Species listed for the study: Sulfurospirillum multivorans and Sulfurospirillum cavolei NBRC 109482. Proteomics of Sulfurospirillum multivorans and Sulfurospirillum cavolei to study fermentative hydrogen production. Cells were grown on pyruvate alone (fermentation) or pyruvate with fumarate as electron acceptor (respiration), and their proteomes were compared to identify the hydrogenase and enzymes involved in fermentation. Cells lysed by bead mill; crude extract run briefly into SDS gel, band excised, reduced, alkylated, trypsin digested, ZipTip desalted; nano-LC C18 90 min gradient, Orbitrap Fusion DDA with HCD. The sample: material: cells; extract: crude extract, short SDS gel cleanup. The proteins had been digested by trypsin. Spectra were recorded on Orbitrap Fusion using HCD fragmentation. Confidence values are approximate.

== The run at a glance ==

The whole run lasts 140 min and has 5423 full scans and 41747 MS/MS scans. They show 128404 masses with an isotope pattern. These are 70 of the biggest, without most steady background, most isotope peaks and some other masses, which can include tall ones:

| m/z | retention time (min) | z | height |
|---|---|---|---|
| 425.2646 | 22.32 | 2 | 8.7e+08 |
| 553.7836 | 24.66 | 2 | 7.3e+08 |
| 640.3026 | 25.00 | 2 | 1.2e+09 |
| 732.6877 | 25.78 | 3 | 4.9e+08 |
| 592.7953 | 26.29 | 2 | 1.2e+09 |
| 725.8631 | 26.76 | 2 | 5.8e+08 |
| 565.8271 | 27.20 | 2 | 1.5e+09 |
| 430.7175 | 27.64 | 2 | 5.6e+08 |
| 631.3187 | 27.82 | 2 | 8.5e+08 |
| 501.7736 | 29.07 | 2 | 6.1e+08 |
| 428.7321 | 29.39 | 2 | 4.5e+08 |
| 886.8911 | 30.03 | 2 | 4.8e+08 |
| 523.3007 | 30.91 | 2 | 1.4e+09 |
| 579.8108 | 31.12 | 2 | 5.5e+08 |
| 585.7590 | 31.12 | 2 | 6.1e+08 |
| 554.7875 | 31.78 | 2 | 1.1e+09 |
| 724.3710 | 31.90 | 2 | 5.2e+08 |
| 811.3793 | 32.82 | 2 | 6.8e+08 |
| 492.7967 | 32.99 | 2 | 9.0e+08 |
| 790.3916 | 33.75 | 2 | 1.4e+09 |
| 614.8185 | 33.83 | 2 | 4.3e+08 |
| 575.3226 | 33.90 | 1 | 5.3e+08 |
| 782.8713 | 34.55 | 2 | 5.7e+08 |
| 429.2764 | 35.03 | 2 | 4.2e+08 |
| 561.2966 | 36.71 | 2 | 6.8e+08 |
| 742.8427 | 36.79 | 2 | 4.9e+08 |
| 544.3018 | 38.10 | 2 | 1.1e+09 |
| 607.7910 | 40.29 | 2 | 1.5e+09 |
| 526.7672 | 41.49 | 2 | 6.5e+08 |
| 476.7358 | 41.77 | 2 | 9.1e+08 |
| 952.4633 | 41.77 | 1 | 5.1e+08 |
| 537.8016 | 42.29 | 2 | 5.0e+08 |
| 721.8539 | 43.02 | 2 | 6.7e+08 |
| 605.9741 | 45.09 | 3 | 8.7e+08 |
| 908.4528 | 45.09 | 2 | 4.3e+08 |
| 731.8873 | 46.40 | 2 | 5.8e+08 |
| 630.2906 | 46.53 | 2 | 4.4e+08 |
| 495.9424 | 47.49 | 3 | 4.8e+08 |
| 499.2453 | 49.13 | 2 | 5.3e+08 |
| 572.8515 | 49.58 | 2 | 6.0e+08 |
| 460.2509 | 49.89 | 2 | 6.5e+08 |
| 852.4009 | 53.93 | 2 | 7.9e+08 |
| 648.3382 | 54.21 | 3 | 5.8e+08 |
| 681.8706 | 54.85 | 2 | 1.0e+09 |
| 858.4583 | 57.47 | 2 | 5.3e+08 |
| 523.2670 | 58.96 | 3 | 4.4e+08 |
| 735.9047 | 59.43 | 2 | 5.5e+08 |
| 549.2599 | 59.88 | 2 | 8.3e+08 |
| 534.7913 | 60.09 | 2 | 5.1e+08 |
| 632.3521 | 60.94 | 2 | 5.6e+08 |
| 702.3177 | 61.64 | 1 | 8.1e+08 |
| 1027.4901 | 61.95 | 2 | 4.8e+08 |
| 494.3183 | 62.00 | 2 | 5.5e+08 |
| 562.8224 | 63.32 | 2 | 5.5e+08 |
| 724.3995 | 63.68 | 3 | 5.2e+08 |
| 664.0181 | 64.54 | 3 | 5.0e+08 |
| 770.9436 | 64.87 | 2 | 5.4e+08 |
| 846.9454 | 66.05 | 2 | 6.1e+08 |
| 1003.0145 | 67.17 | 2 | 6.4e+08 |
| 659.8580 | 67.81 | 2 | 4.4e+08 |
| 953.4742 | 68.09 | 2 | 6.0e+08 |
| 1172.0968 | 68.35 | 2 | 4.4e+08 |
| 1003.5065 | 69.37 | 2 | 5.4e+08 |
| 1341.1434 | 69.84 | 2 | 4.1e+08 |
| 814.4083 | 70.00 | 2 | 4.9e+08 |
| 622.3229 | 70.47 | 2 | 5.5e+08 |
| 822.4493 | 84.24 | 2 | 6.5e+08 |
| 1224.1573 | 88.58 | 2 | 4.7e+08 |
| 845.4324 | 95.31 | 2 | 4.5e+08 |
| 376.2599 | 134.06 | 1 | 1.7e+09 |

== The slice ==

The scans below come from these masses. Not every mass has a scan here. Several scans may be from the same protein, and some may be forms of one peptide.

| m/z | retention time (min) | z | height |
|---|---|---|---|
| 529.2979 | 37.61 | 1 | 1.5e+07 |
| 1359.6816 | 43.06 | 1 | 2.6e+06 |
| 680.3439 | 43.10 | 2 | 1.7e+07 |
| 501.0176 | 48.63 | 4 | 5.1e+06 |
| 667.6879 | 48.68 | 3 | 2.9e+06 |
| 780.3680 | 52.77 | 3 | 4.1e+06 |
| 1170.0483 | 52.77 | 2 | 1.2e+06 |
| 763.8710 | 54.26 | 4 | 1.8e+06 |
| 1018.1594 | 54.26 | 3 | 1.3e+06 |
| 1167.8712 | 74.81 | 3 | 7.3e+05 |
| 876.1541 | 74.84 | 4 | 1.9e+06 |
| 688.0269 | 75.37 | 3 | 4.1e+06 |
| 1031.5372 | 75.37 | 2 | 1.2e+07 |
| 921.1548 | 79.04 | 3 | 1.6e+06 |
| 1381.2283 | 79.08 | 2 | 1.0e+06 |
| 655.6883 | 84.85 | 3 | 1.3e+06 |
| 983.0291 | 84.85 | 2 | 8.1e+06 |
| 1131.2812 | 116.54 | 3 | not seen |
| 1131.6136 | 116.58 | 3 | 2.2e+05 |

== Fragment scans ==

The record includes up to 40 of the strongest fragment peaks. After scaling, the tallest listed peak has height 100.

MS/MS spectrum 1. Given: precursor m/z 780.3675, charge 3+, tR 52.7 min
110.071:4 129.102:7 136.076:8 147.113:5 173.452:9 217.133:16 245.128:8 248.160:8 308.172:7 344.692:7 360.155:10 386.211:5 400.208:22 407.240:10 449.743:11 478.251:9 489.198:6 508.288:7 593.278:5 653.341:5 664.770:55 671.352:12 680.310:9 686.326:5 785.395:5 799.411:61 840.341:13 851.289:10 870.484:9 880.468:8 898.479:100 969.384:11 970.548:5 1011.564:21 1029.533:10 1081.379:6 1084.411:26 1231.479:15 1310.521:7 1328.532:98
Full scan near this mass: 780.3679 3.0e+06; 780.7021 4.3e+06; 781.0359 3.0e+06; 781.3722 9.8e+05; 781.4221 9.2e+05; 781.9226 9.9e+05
Ions assigned:
147.113,y1
248.160,y2
478.251,y4
593.278,y5
680.310,y6
840.341,y7
969.384,y8
1084.411,y9
1231.479,y10
1328.532,y11
664.770,y11²⁺
308.172,b3
407.240,b4
508.288,b5
671.352,b6
799.411,b7
400.208,b7²⁺
898.479,b8
449.743,b8²⁺
1011.564,b9
129.102,y1-H2O
1310.521,y11-H2O
653.341,b6-H2O
880.468,b8-H2O
870.484,a8
217.133,internal PF-CO
245.128,internal PF
360.155,internal PFD
489.198,internal PFDE
110.071,imm(H)
136.076,imm(Y)
Sequence: LGHVTYQVIPFDEC(cam)SDTETK, probability 0.99
Protein: Methyl-accepting chemotaxis protein (SMUL_2132, A0AA86AM73)

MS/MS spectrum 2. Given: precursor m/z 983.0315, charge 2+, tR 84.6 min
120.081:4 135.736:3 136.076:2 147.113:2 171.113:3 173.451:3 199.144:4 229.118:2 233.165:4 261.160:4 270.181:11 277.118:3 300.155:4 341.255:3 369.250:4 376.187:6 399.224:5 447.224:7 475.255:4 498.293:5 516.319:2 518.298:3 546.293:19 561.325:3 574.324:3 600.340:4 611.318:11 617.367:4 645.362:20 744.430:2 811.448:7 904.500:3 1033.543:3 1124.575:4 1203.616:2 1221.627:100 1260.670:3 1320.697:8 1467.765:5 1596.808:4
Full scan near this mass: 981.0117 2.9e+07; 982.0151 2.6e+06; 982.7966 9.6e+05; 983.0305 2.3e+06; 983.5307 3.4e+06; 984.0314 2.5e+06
Ions assigned:
811.448,y7
1124.575,y10
1221.627,y11
611.318,y11²⁺
1320.697,y12
1467.765,y13
1596.808,y14
199.144,b2
270.181,b3
369.250,b4
498.293,b5
645.362,b6
744.430,b7
1203.616,y11-H2O
341.255,a4
617.367,a6
171.113,internal VA
229.118,internal VE
277.118,internal EF
300.155,internal AVE
376.187,internal VEF
399.224,internal VAVE
447.224,internal AVEF
475.255,internal VEFV
120.081,imm(F)
Sequence: VVAVEFVPPTDFFVGVSR, probability 0.90
Protein: Methyl-accepting chemotaxis protein (SMUL_2132, A0AA86AM73)

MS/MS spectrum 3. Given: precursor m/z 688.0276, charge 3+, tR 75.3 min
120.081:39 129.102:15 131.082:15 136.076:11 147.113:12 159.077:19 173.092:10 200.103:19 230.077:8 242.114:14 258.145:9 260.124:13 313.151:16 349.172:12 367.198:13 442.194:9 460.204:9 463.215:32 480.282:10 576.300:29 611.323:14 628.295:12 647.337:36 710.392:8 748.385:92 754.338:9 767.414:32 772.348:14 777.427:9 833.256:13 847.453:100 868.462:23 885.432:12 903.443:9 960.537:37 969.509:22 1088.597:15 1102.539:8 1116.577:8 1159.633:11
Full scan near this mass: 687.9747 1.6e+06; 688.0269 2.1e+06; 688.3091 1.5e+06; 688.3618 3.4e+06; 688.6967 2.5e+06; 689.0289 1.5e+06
Ions assigned:
147.113,y1
349.172,y3
463.215,y4
576.300,y5
647.337,y6
748.385,y7
847.453,y8
960.537,y9
1088.597,y10
1159.633,y11
159.077,b2
260.124,b3
460.204,b5
903.443,b10
1102.539,b12
129.102,y1-H2O
242.114,b3-H2O
313.151,b4-H2O
442.194,b5-H2O
628.295,b7-H2O
772.348,b9-H2O
885.432,b10-H2O
131.082,a2
173.092,internal AT
200.103,internal AQ
258.145,internal SGL
Sequence: SATAESVSGLAQIVTAINSDK, probability 0.99
Protein: Methyl-accepting chemotaxis protein (SMUL_2132, A0AA86AM73)
Probably mixed in: DNGNDDSDIFTTGVMLGYK (3+), giving b2 230.077, y3 367.198, y4 480.282, y5 611.323, y6 710.392, y7 767.414, b8 833.256, y8 868.462, y9 969.509, y10 1116.577

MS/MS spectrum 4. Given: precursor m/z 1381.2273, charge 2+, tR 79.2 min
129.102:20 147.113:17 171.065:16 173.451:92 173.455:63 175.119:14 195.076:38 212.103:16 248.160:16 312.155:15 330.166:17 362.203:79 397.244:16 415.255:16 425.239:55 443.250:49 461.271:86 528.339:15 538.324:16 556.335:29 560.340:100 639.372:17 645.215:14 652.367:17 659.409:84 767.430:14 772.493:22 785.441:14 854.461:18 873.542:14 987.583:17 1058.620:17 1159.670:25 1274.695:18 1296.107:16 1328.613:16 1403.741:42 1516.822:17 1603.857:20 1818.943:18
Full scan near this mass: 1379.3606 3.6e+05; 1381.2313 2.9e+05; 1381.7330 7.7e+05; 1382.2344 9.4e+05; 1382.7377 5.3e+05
Ions assigned:
147.113,y1
248.160,y2
362.203,y3
461.271,y4
560.340,y5
659.409,y6
772.493,y7
873.542,y8
987.583,y9
1058.620,y10
1159.670,y11
1274.695,y12
1403.741,y13
1516.822,y14
1603.857,y15
1818.943,y17
330.166,b3
443.250,b4
556.335,b5
785.441,b7
129.102,y1-H2O
312.155,b3-H2O
425.239,b4-H2O
538.324,b5-H2O
639.372,b6-H2O
767.430,b7-H2O
854.461,b8-H2O
415.255,a4
528.339,a5
Sequence: EISLITQSASQSIEDTANTIVVVNTK, probability 0.99
Protein: Methyl-accepting chemotaxis protein (SMUL_2132, A0AA86AM73)

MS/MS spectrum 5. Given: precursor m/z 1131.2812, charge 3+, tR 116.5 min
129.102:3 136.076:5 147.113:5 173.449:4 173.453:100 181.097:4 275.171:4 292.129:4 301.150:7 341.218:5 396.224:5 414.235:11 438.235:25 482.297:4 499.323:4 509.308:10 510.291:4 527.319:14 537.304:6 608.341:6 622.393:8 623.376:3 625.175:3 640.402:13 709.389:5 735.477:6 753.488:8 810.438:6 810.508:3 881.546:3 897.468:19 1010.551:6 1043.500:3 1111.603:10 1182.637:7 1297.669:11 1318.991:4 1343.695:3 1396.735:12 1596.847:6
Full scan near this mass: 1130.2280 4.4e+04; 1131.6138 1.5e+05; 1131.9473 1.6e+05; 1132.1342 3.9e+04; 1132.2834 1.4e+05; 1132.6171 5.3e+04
Ions assigned:
147.113,y1
275.171,y2
438.235,y3
537.304,y4
608.341,y5
709.389,y6
810.438,y7
897.468,y8
1010.551,y9
1111.603,y10
1182.637,y11
1297.669,y12
1396.735,y13
1596.847,y15
301.150,b3
414.235,b4
527.319,b5
640.402,b6
753.488,b7
810.508,b8
881.546,b9
129.102,y1-H2O
396.224,b4-H2O
509.308,b5-H2O
510.291,b5-NH3
622.393,b6-H2O
623.376,b6-NH3
735.477,b7-H2O
499.323,a5
292.129,internal YQ
341.218,internal NLL
136.076,imm(Y)
Sequence: SVNLLLIGANDATTAELVSLVDATLSTTAVYQK, probability 0.99
Protein: Methyl-accepting chemotaxis protein (SMUL_2132, A0AA86AM73)

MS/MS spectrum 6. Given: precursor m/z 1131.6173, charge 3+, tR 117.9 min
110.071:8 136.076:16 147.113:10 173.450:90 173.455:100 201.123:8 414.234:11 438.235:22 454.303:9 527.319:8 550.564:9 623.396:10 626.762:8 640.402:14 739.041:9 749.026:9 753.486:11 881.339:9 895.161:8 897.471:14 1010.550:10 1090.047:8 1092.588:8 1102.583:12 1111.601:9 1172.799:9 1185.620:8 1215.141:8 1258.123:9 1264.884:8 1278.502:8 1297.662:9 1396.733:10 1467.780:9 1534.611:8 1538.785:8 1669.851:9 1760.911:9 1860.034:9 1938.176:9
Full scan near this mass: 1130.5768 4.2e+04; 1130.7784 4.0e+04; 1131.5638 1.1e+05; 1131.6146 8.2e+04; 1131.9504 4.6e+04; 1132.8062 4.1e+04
Ions assigned:
147.113,y1
438.235,y3
897.471,y8
1010.550,y9
1111.601,y10
1297.662,y12
1396.733,y13
414.234,b4
527.319,b5
640.402,b6
753.486,b7
454.303,internal NLLL
136.076,imm(Y)
Sequence: SVNLLLIGANDATTAELVSLVDATLSTTAVYQK selected as M+1, probability 0.90
Protein: Methyl-accepting chemotaxis protein (SMUL_2132, A0AA86AM73)

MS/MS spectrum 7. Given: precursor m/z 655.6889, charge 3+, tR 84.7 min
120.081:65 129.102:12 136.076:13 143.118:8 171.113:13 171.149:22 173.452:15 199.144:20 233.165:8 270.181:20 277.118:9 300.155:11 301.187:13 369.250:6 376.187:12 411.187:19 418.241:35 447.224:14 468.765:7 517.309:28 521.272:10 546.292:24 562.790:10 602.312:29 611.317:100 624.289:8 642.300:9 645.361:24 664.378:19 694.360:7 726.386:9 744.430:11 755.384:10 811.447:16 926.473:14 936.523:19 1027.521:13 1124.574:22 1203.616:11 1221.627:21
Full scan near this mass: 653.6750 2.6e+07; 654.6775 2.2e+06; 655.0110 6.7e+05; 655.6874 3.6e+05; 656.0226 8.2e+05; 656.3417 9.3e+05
The same neutral mass as scan 2, at another charge and at about the same time. Recurring here: that scan's b3, b4, b6, b7, y7, y10, y11 and y11²⁺.
Ions assigned:
418.241,y4
517.309,y5
664.378,y6
811.447,y7
926.473,y8
1027.521,y9
1124.574,y10
562.790,y10²⁺
1221.627,y11
611.317,y11²⁺
199.144,b2
270.181,b3
369.250,b4
645.361,b6
744.430,b7
1203.616,y11-H2O
602.312,y11-H2O²⁺
171.149,a2
143.118,internal VA-CO
171.113,internal VA
277.118,internal EF
300.155,internal AVE
376.187,internal VEF
411.187,internal PPTD
447.224,internal AVEF
120.081,imm(F)
Sequence: VVAVEFVPPTDFFVGVSR, probability 0.99
Protein: Methyl-accepting chemotaxis protein (SMUL_2132, A0AA86AM73)

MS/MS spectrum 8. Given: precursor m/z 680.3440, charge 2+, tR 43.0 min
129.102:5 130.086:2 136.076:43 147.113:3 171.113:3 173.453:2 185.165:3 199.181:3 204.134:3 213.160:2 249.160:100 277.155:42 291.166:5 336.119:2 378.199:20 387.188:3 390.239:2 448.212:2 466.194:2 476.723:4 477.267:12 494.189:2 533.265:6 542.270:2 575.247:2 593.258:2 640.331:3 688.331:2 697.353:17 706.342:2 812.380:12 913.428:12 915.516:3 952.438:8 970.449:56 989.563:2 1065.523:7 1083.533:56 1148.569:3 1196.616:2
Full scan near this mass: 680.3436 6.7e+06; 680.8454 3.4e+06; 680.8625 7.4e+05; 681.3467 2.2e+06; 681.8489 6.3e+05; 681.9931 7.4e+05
Ions assigned:
147.113,y1
204.134,y2
291.166,y3
378.199,y4
477.267,y5
640.331,y6
697.353,y7
812.380,y8
913.428,y9
970.449,y10
1083.533,y11
542.270,y11²⁺
1196.616,y12
277.155,b2
390.239,b3
129.102,y1-H2O
130.086,y1-NH3
448.212,y9-H2O²⁺
952.438,y10-H2O
476.723,y10-H2O²⁺
1065.523,y11-H2O
533.265,y11-H2O²⁺
249.160,a2
171.113,internal IG
336.119,internal DGY
387.188,internal IGTD
136.076,imm(Y)
Sequence: YIIGTDGYVSSGK, probability 0.99
Protein: Methyl-accepting chemotaxis protein (SMUL_2132, A0AA86AM73)

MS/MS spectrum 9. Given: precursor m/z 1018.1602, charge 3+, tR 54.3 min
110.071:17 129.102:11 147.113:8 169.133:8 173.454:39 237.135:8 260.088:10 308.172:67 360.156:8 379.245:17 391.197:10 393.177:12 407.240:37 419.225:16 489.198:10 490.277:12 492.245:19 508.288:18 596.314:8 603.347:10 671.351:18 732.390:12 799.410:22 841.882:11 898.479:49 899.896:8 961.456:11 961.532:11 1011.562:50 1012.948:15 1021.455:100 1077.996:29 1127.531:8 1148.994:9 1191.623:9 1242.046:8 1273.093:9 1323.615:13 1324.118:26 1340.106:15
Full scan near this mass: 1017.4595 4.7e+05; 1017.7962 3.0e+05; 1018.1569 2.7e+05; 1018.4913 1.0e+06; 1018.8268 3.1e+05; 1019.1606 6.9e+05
Compared with scan 1, the neutral mass is about 713.38 Da heavier. Recurring here: that scan's b3, b4, b5, b6, b7, b8, b9 and y1. Shifted by that mass, divided by the ion's charge: scan 1's y2 to 961.532 (y9 here), y4 to 1191.623 (y11 here), y11²⁺ to 1021.455 (y18²⁺ here).
Ions assigned:
147.113,y1
419.225,y4
603.347,y6
732.390,y7
961.532,y9
1191.623,y11
596.314,y11²⁺
841.882,y15²⁺
1021.455,y18²⁺
1077.996,y19²⁺
1127.531,y20²⁺
1273.093,y22²⁺
1323.615,y23²⁺
961.456,y25³⁺
308.172,b3
407.240,b4
508.288,b5
671.351,b6
799.410,b7
898.479,b8
1011.562,b9
129.102,y1-H2O
1012.948,y18-NH3²⁺
490.277,b5-H2O
379.245,a4
237.135,internal HV
360.156,internal PFD
391.197,internal YQV
393.177,internal TYQ
489.198,internal PFDE
492.245,internal VTYQ
110.071,imm(H)
1324.118,y23²⁺ M+1
Sequence: LGHVTYQVIPFDEC(cam)SDTETKEALSNAK, probability 0.99
Protein: Methyl-accepting chemotaxis protein (SMUL_2132, A0AA86AM73)

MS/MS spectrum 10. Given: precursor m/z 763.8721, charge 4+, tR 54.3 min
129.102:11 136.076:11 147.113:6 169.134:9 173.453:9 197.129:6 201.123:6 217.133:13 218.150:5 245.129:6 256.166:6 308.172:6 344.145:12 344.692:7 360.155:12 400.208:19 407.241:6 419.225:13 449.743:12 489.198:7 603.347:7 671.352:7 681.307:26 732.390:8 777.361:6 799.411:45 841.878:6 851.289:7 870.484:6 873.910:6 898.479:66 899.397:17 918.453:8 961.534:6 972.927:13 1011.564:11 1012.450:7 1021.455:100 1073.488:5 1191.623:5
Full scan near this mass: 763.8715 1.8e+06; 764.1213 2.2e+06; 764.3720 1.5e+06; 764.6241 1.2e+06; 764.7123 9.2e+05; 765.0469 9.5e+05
Same neutral mass as scan 9, at another charge and at about the same time. Recurring here: that scan's y1, y4, y6, y7, y9, y11, y15²⁺ and y18²⁺.
Ions assigned:
147.113,y1
218.150,y2
419.225,y4
603.347,y6
732.390,y7
961.534,y9
1191.623,y11
777.361,y14²⁺
841.878,y15²⁺
899.397,y16²⁺
972.927,y17²⁺
1021.455,y18²⁺
681.307,y18³⁺
308.172,b3
407.241,b4
671.352,b6
799.411,b7
400.208,b7²⁺
898.479,b8
449.743,b8²⁺
1011.564,b9
873.910,b15²⁺
129.102,y1-H2O
201.123,y2-NH3
1012.450,y18-H2O²⁺
870.484,a8
217.133,internal PF-CO
245.129,internal PF
360.155,internal PFD
489.198,internal PFDE
136.076,imm(Y)
Sequence: LGHVTYQVIPFDEC(cam)SDTETKEALSNAK, probability 0.99
Protein: Methyl-accepting chemotaxis protein (SMUL_2132, A0AA86AM73)

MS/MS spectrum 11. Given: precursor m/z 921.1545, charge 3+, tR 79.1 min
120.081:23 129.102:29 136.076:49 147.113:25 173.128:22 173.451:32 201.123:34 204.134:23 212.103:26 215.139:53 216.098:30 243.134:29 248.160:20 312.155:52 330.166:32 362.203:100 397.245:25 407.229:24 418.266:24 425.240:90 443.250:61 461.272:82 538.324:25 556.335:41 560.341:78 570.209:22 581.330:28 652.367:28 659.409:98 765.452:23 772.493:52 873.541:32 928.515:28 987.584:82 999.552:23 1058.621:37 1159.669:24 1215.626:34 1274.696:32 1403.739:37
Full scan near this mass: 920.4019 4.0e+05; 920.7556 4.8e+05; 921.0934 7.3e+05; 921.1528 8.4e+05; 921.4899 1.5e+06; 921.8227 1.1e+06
Same neutral mass as scan 4, in a different charge state and at about the same time. Recurring here: scan 4's y6, y7, y8, y9, y10, y11, y12 and y13.
Ions assigned:
147.113,y1
248.160,y2
362.203,y3
461.272,y4
560.341,y5
659.409,y6
772.493,y7
873.541,y8
987.584,y9
1058.621,y10
1159.669,y11
1274.696,y12
1403.739,y13
243.134,b2
330.166,b3
443.250,b4
556.335,b5
129.102,y1-H2O
312.155,b3-H2O
425.240,b4-H2O
538.324,b5-H2O
215.139,a2
173.128,internal IS-CO
201.123,internal IS
216.098,internal QS
Sequence: EISLITQSASQSIEDTANTIVVVNTK, probability 0.99
Protein: Methyl-accepting chemotaxis protein (SMUL_2132, A0AA86AM73)

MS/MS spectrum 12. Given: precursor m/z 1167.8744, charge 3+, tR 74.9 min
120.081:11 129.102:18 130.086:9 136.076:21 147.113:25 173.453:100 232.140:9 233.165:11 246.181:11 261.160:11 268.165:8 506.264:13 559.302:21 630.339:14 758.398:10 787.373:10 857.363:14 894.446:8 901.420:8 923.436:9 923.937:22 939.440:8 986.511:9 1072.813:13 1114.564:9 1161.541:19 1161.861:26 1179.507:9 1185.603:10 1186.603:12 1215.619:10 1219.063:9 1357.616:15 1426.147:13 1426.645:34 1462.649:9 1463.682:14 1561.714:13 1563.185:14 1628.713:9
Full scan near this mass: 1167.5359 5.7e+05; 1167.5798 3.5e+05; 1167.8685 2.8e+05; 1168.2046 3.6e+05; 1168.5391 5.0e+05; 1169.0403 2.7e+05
Ions assigned:
147.113,y1
246.181,y2
506.264,y4
1462.649,y11
1561.714,y12
894.446,y14²⁺
1161.541,y19²⁺
1219.063,y20²⁺
1357.616,y22²⁺
1426.147,y23²⁺
787.373,b7
901.420,b8
1179.507,b10
857.363,b15²⁺
129.102,y1-H2O
130.086,y1-NH3
923.436,y7-NH3
268.165,b3-H2O
1161.861,precursor-NH3³⁺
120.081,imm(F)
136.076,imm(Y)
1426.645,y23²⁺ M+1
Sequence: ATLSNYHNYDAANYDLIVC(cam)FTNRYDEMVK selected as M+1, probability 0.90
Protein: Methyl-accepting chemotaxis protein (SMUL_2132, A0AA86AM73)

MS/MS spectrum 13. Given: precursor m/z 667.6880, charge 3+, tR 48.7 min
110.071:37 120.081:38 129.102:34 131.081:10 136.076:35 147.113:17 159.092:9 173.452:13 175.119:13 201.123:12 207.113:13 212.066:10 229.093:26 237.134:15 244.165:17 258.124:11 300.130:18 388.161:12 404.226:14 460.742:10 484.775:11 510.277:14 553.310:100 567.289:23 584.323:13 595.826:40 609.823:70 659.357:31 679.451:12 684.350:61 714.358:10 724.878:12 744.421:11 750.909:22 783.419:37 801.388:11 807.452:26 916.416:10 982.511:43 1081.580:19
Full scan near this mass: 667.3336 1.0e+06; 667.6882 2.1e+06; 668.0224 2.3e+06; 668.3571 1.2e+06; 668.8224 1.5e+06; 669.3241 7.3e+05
Ions assigned:
175.119,y1
553.310,y5
684.350,y6
783.419,y7
460.742,y8²⁺
510.277,y9²⁺
750.909,y13²⁺
807.452,y14²⁺
584.323,y15³⁺
388.161,b3
982.511,b8
1081.580,b9
609.823,b10²⁺
659.357,b11²⁺
724.878,b12²⁺
237.134,internal VH
110.071,imm(H)
136.076,imm(Y)
Sequence: YSHLLRPDVHVMPSPPR, probability 0.99
Protein: Methyl-accepting chemotaxis protein (SMUL_2132, A0AA86AM73)

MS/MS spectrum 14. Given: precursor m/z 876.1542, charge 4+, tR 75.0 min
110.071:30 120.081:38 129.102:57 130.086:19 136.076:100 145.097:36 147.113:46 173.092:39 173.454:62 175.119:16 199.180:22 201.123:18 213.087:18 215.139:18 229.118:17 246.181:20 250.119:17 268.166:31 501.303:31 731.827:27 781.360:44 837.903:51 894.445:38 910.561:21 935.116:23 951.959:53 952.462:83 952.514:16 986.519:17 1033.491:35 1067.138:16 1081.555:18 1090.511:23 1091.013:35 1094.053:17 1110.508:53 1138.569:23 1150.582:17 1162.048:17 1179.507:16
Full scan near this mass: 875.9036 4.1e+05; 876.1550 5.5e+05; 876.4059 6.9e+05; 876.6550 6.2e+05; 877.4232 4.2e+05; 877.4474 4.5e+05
Ions assigned:
147.113,y1
246.181,y2
731.827,y11²⁺
781.360,y12²⁺
837.903,y13²⁺
894.445,y14²⁺
951.959,y15²⁺
1033.491,y16²⁺
1090.511,y17²⁺
173.092,b2
1179.507,b10
129.102,y1-H2O
130.086,y1-NH3
268.166,b3-H2O
145.097,a2
201.123,internal LS
215.139,internal TL
229.118,internal DL
110.071,imm(H)
120.081,imm(F)
136.076,imm(Y)
952.462,y15²⁺ M+1
1091.013,y17²⁺ M+1
Sequence: ATLSNYHNYDAANYDLIVC(cam)FTNRYDEMVK selected as M+1, probability 0.85; other, probability 0.15
Protein: Methyl-accepting chemotaxis protein (SMUL_2132, A0AA86AM73)

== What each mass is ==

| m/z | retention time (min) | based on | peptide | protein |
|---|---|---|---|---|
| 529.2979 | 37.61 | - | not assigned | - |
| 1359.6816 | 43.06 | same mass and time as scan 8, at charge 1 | YIIGTDGYVSSGK | Methyl-accepting chemotaxis protein (A0AA86AM73) |
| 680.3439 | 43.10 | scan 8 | YIIGTDGYVSSGK | Methyl-accepting chemotaxis protein (A0AA86AM73) |
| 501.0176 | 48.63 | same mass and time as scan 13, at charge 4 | YSHLLRPDVHVMPSPPR | Methyl-accepting chemotaxis protein (A0AA86AM73) |
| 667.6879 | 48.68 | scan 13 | YSHLLRPDVHVMPSPPR | Methyl-accepting chemotaxis protein (A0AA86AM73) |
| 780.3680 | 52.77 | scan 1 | LGHVTYQVIPFDEC(cam)SDTETK | Methyl-accepting chemotaxis protein (A0AA86AM73) |
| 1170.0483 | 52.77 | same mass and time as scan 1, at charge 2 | LGHVTYQVIPFDEC(cam)SDTETK | Methyl-accepting chemotaxis protein (A0AA86AM73) |
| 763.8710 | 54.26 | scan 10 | LGHVTYQVIPFDEC(cam)SDTETKEALSNAK | Methyl-accepting chemotaxis protein (A0AA86AM73) |
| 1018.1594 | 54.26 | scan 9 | LGHVTYQVIPFDEC(cam)SDTETKEALSNAK | Methyl-accepting chemotaxis protein (A0AA86AM73) |
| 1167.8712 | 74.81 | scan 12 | ATLSNYHNYDAANYDLIVC(cam)FTNRYDEMVK selected as M+1 | Methyl-accepting chemotaxis protein (A0AA86AM73) |
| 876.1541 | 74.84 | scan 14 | ATLSNYHNYDAANYDLIVC(cam)FTNRYDEMVK selected as M+1 | Methyl-accepting chemotaxis protein (A0AA86AM73) |
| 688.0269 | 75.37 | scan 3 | SATAESVSGLAQIVTAINSDK | Methyl-accepting chemotaxis protein (A0AA86AM73) |
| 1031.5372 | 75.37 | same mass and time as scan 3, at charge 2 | SATAESVSGLAQIVTAINSDK | Methyl-accepting chemotaxis protein (A0AA86AM73) |
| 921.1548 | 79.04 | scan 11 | EISLITQSASQSIEDTANTIVVVNTK | Methyl-accepting chemotaxis protein (A0AA86AM73) |
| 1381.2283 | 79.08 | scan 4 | EISLITQSASQSIEDTANTIVVVNTK | Methyl-accepting chemotaxis protein (A0AA86AM73) |
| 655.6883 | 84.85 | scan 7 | VVAVEFVPPTDFFVGVSR | Methyl-accepting chemotaxis protein (A0AA86AM73) |
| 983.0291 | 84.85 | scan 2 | VVAVEFVPPTDFFVGVSR | Methyl-accepting chemotaxis protein (A0AA86AM73) |
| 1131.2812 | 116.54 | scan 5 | SVNLLLIGANDATTAELVSLVDATLSTTAVYQK | Methyl-accepting chemotaxis protein (A0AA86AM73) |
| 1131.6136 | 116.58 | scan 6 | SVNLLLIGANDATTAELVSLVDATLSTTAVYQK selected as M+1 | Methyl-accepting chemotaxis protein (A0AA86AM73) |

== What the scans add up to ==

- Scans 1, 2, 3, 4, 5, 6, 7, 8, 9, 10, 11, 12, 13 and 14: 9 peptides of Methyl-accepting chemotaxis protein (SMUL_2132, A0AA86AM73). These scans cover residues 2-63, 70-87, 116-155, 161-198 and 216-241 of its 393 residues.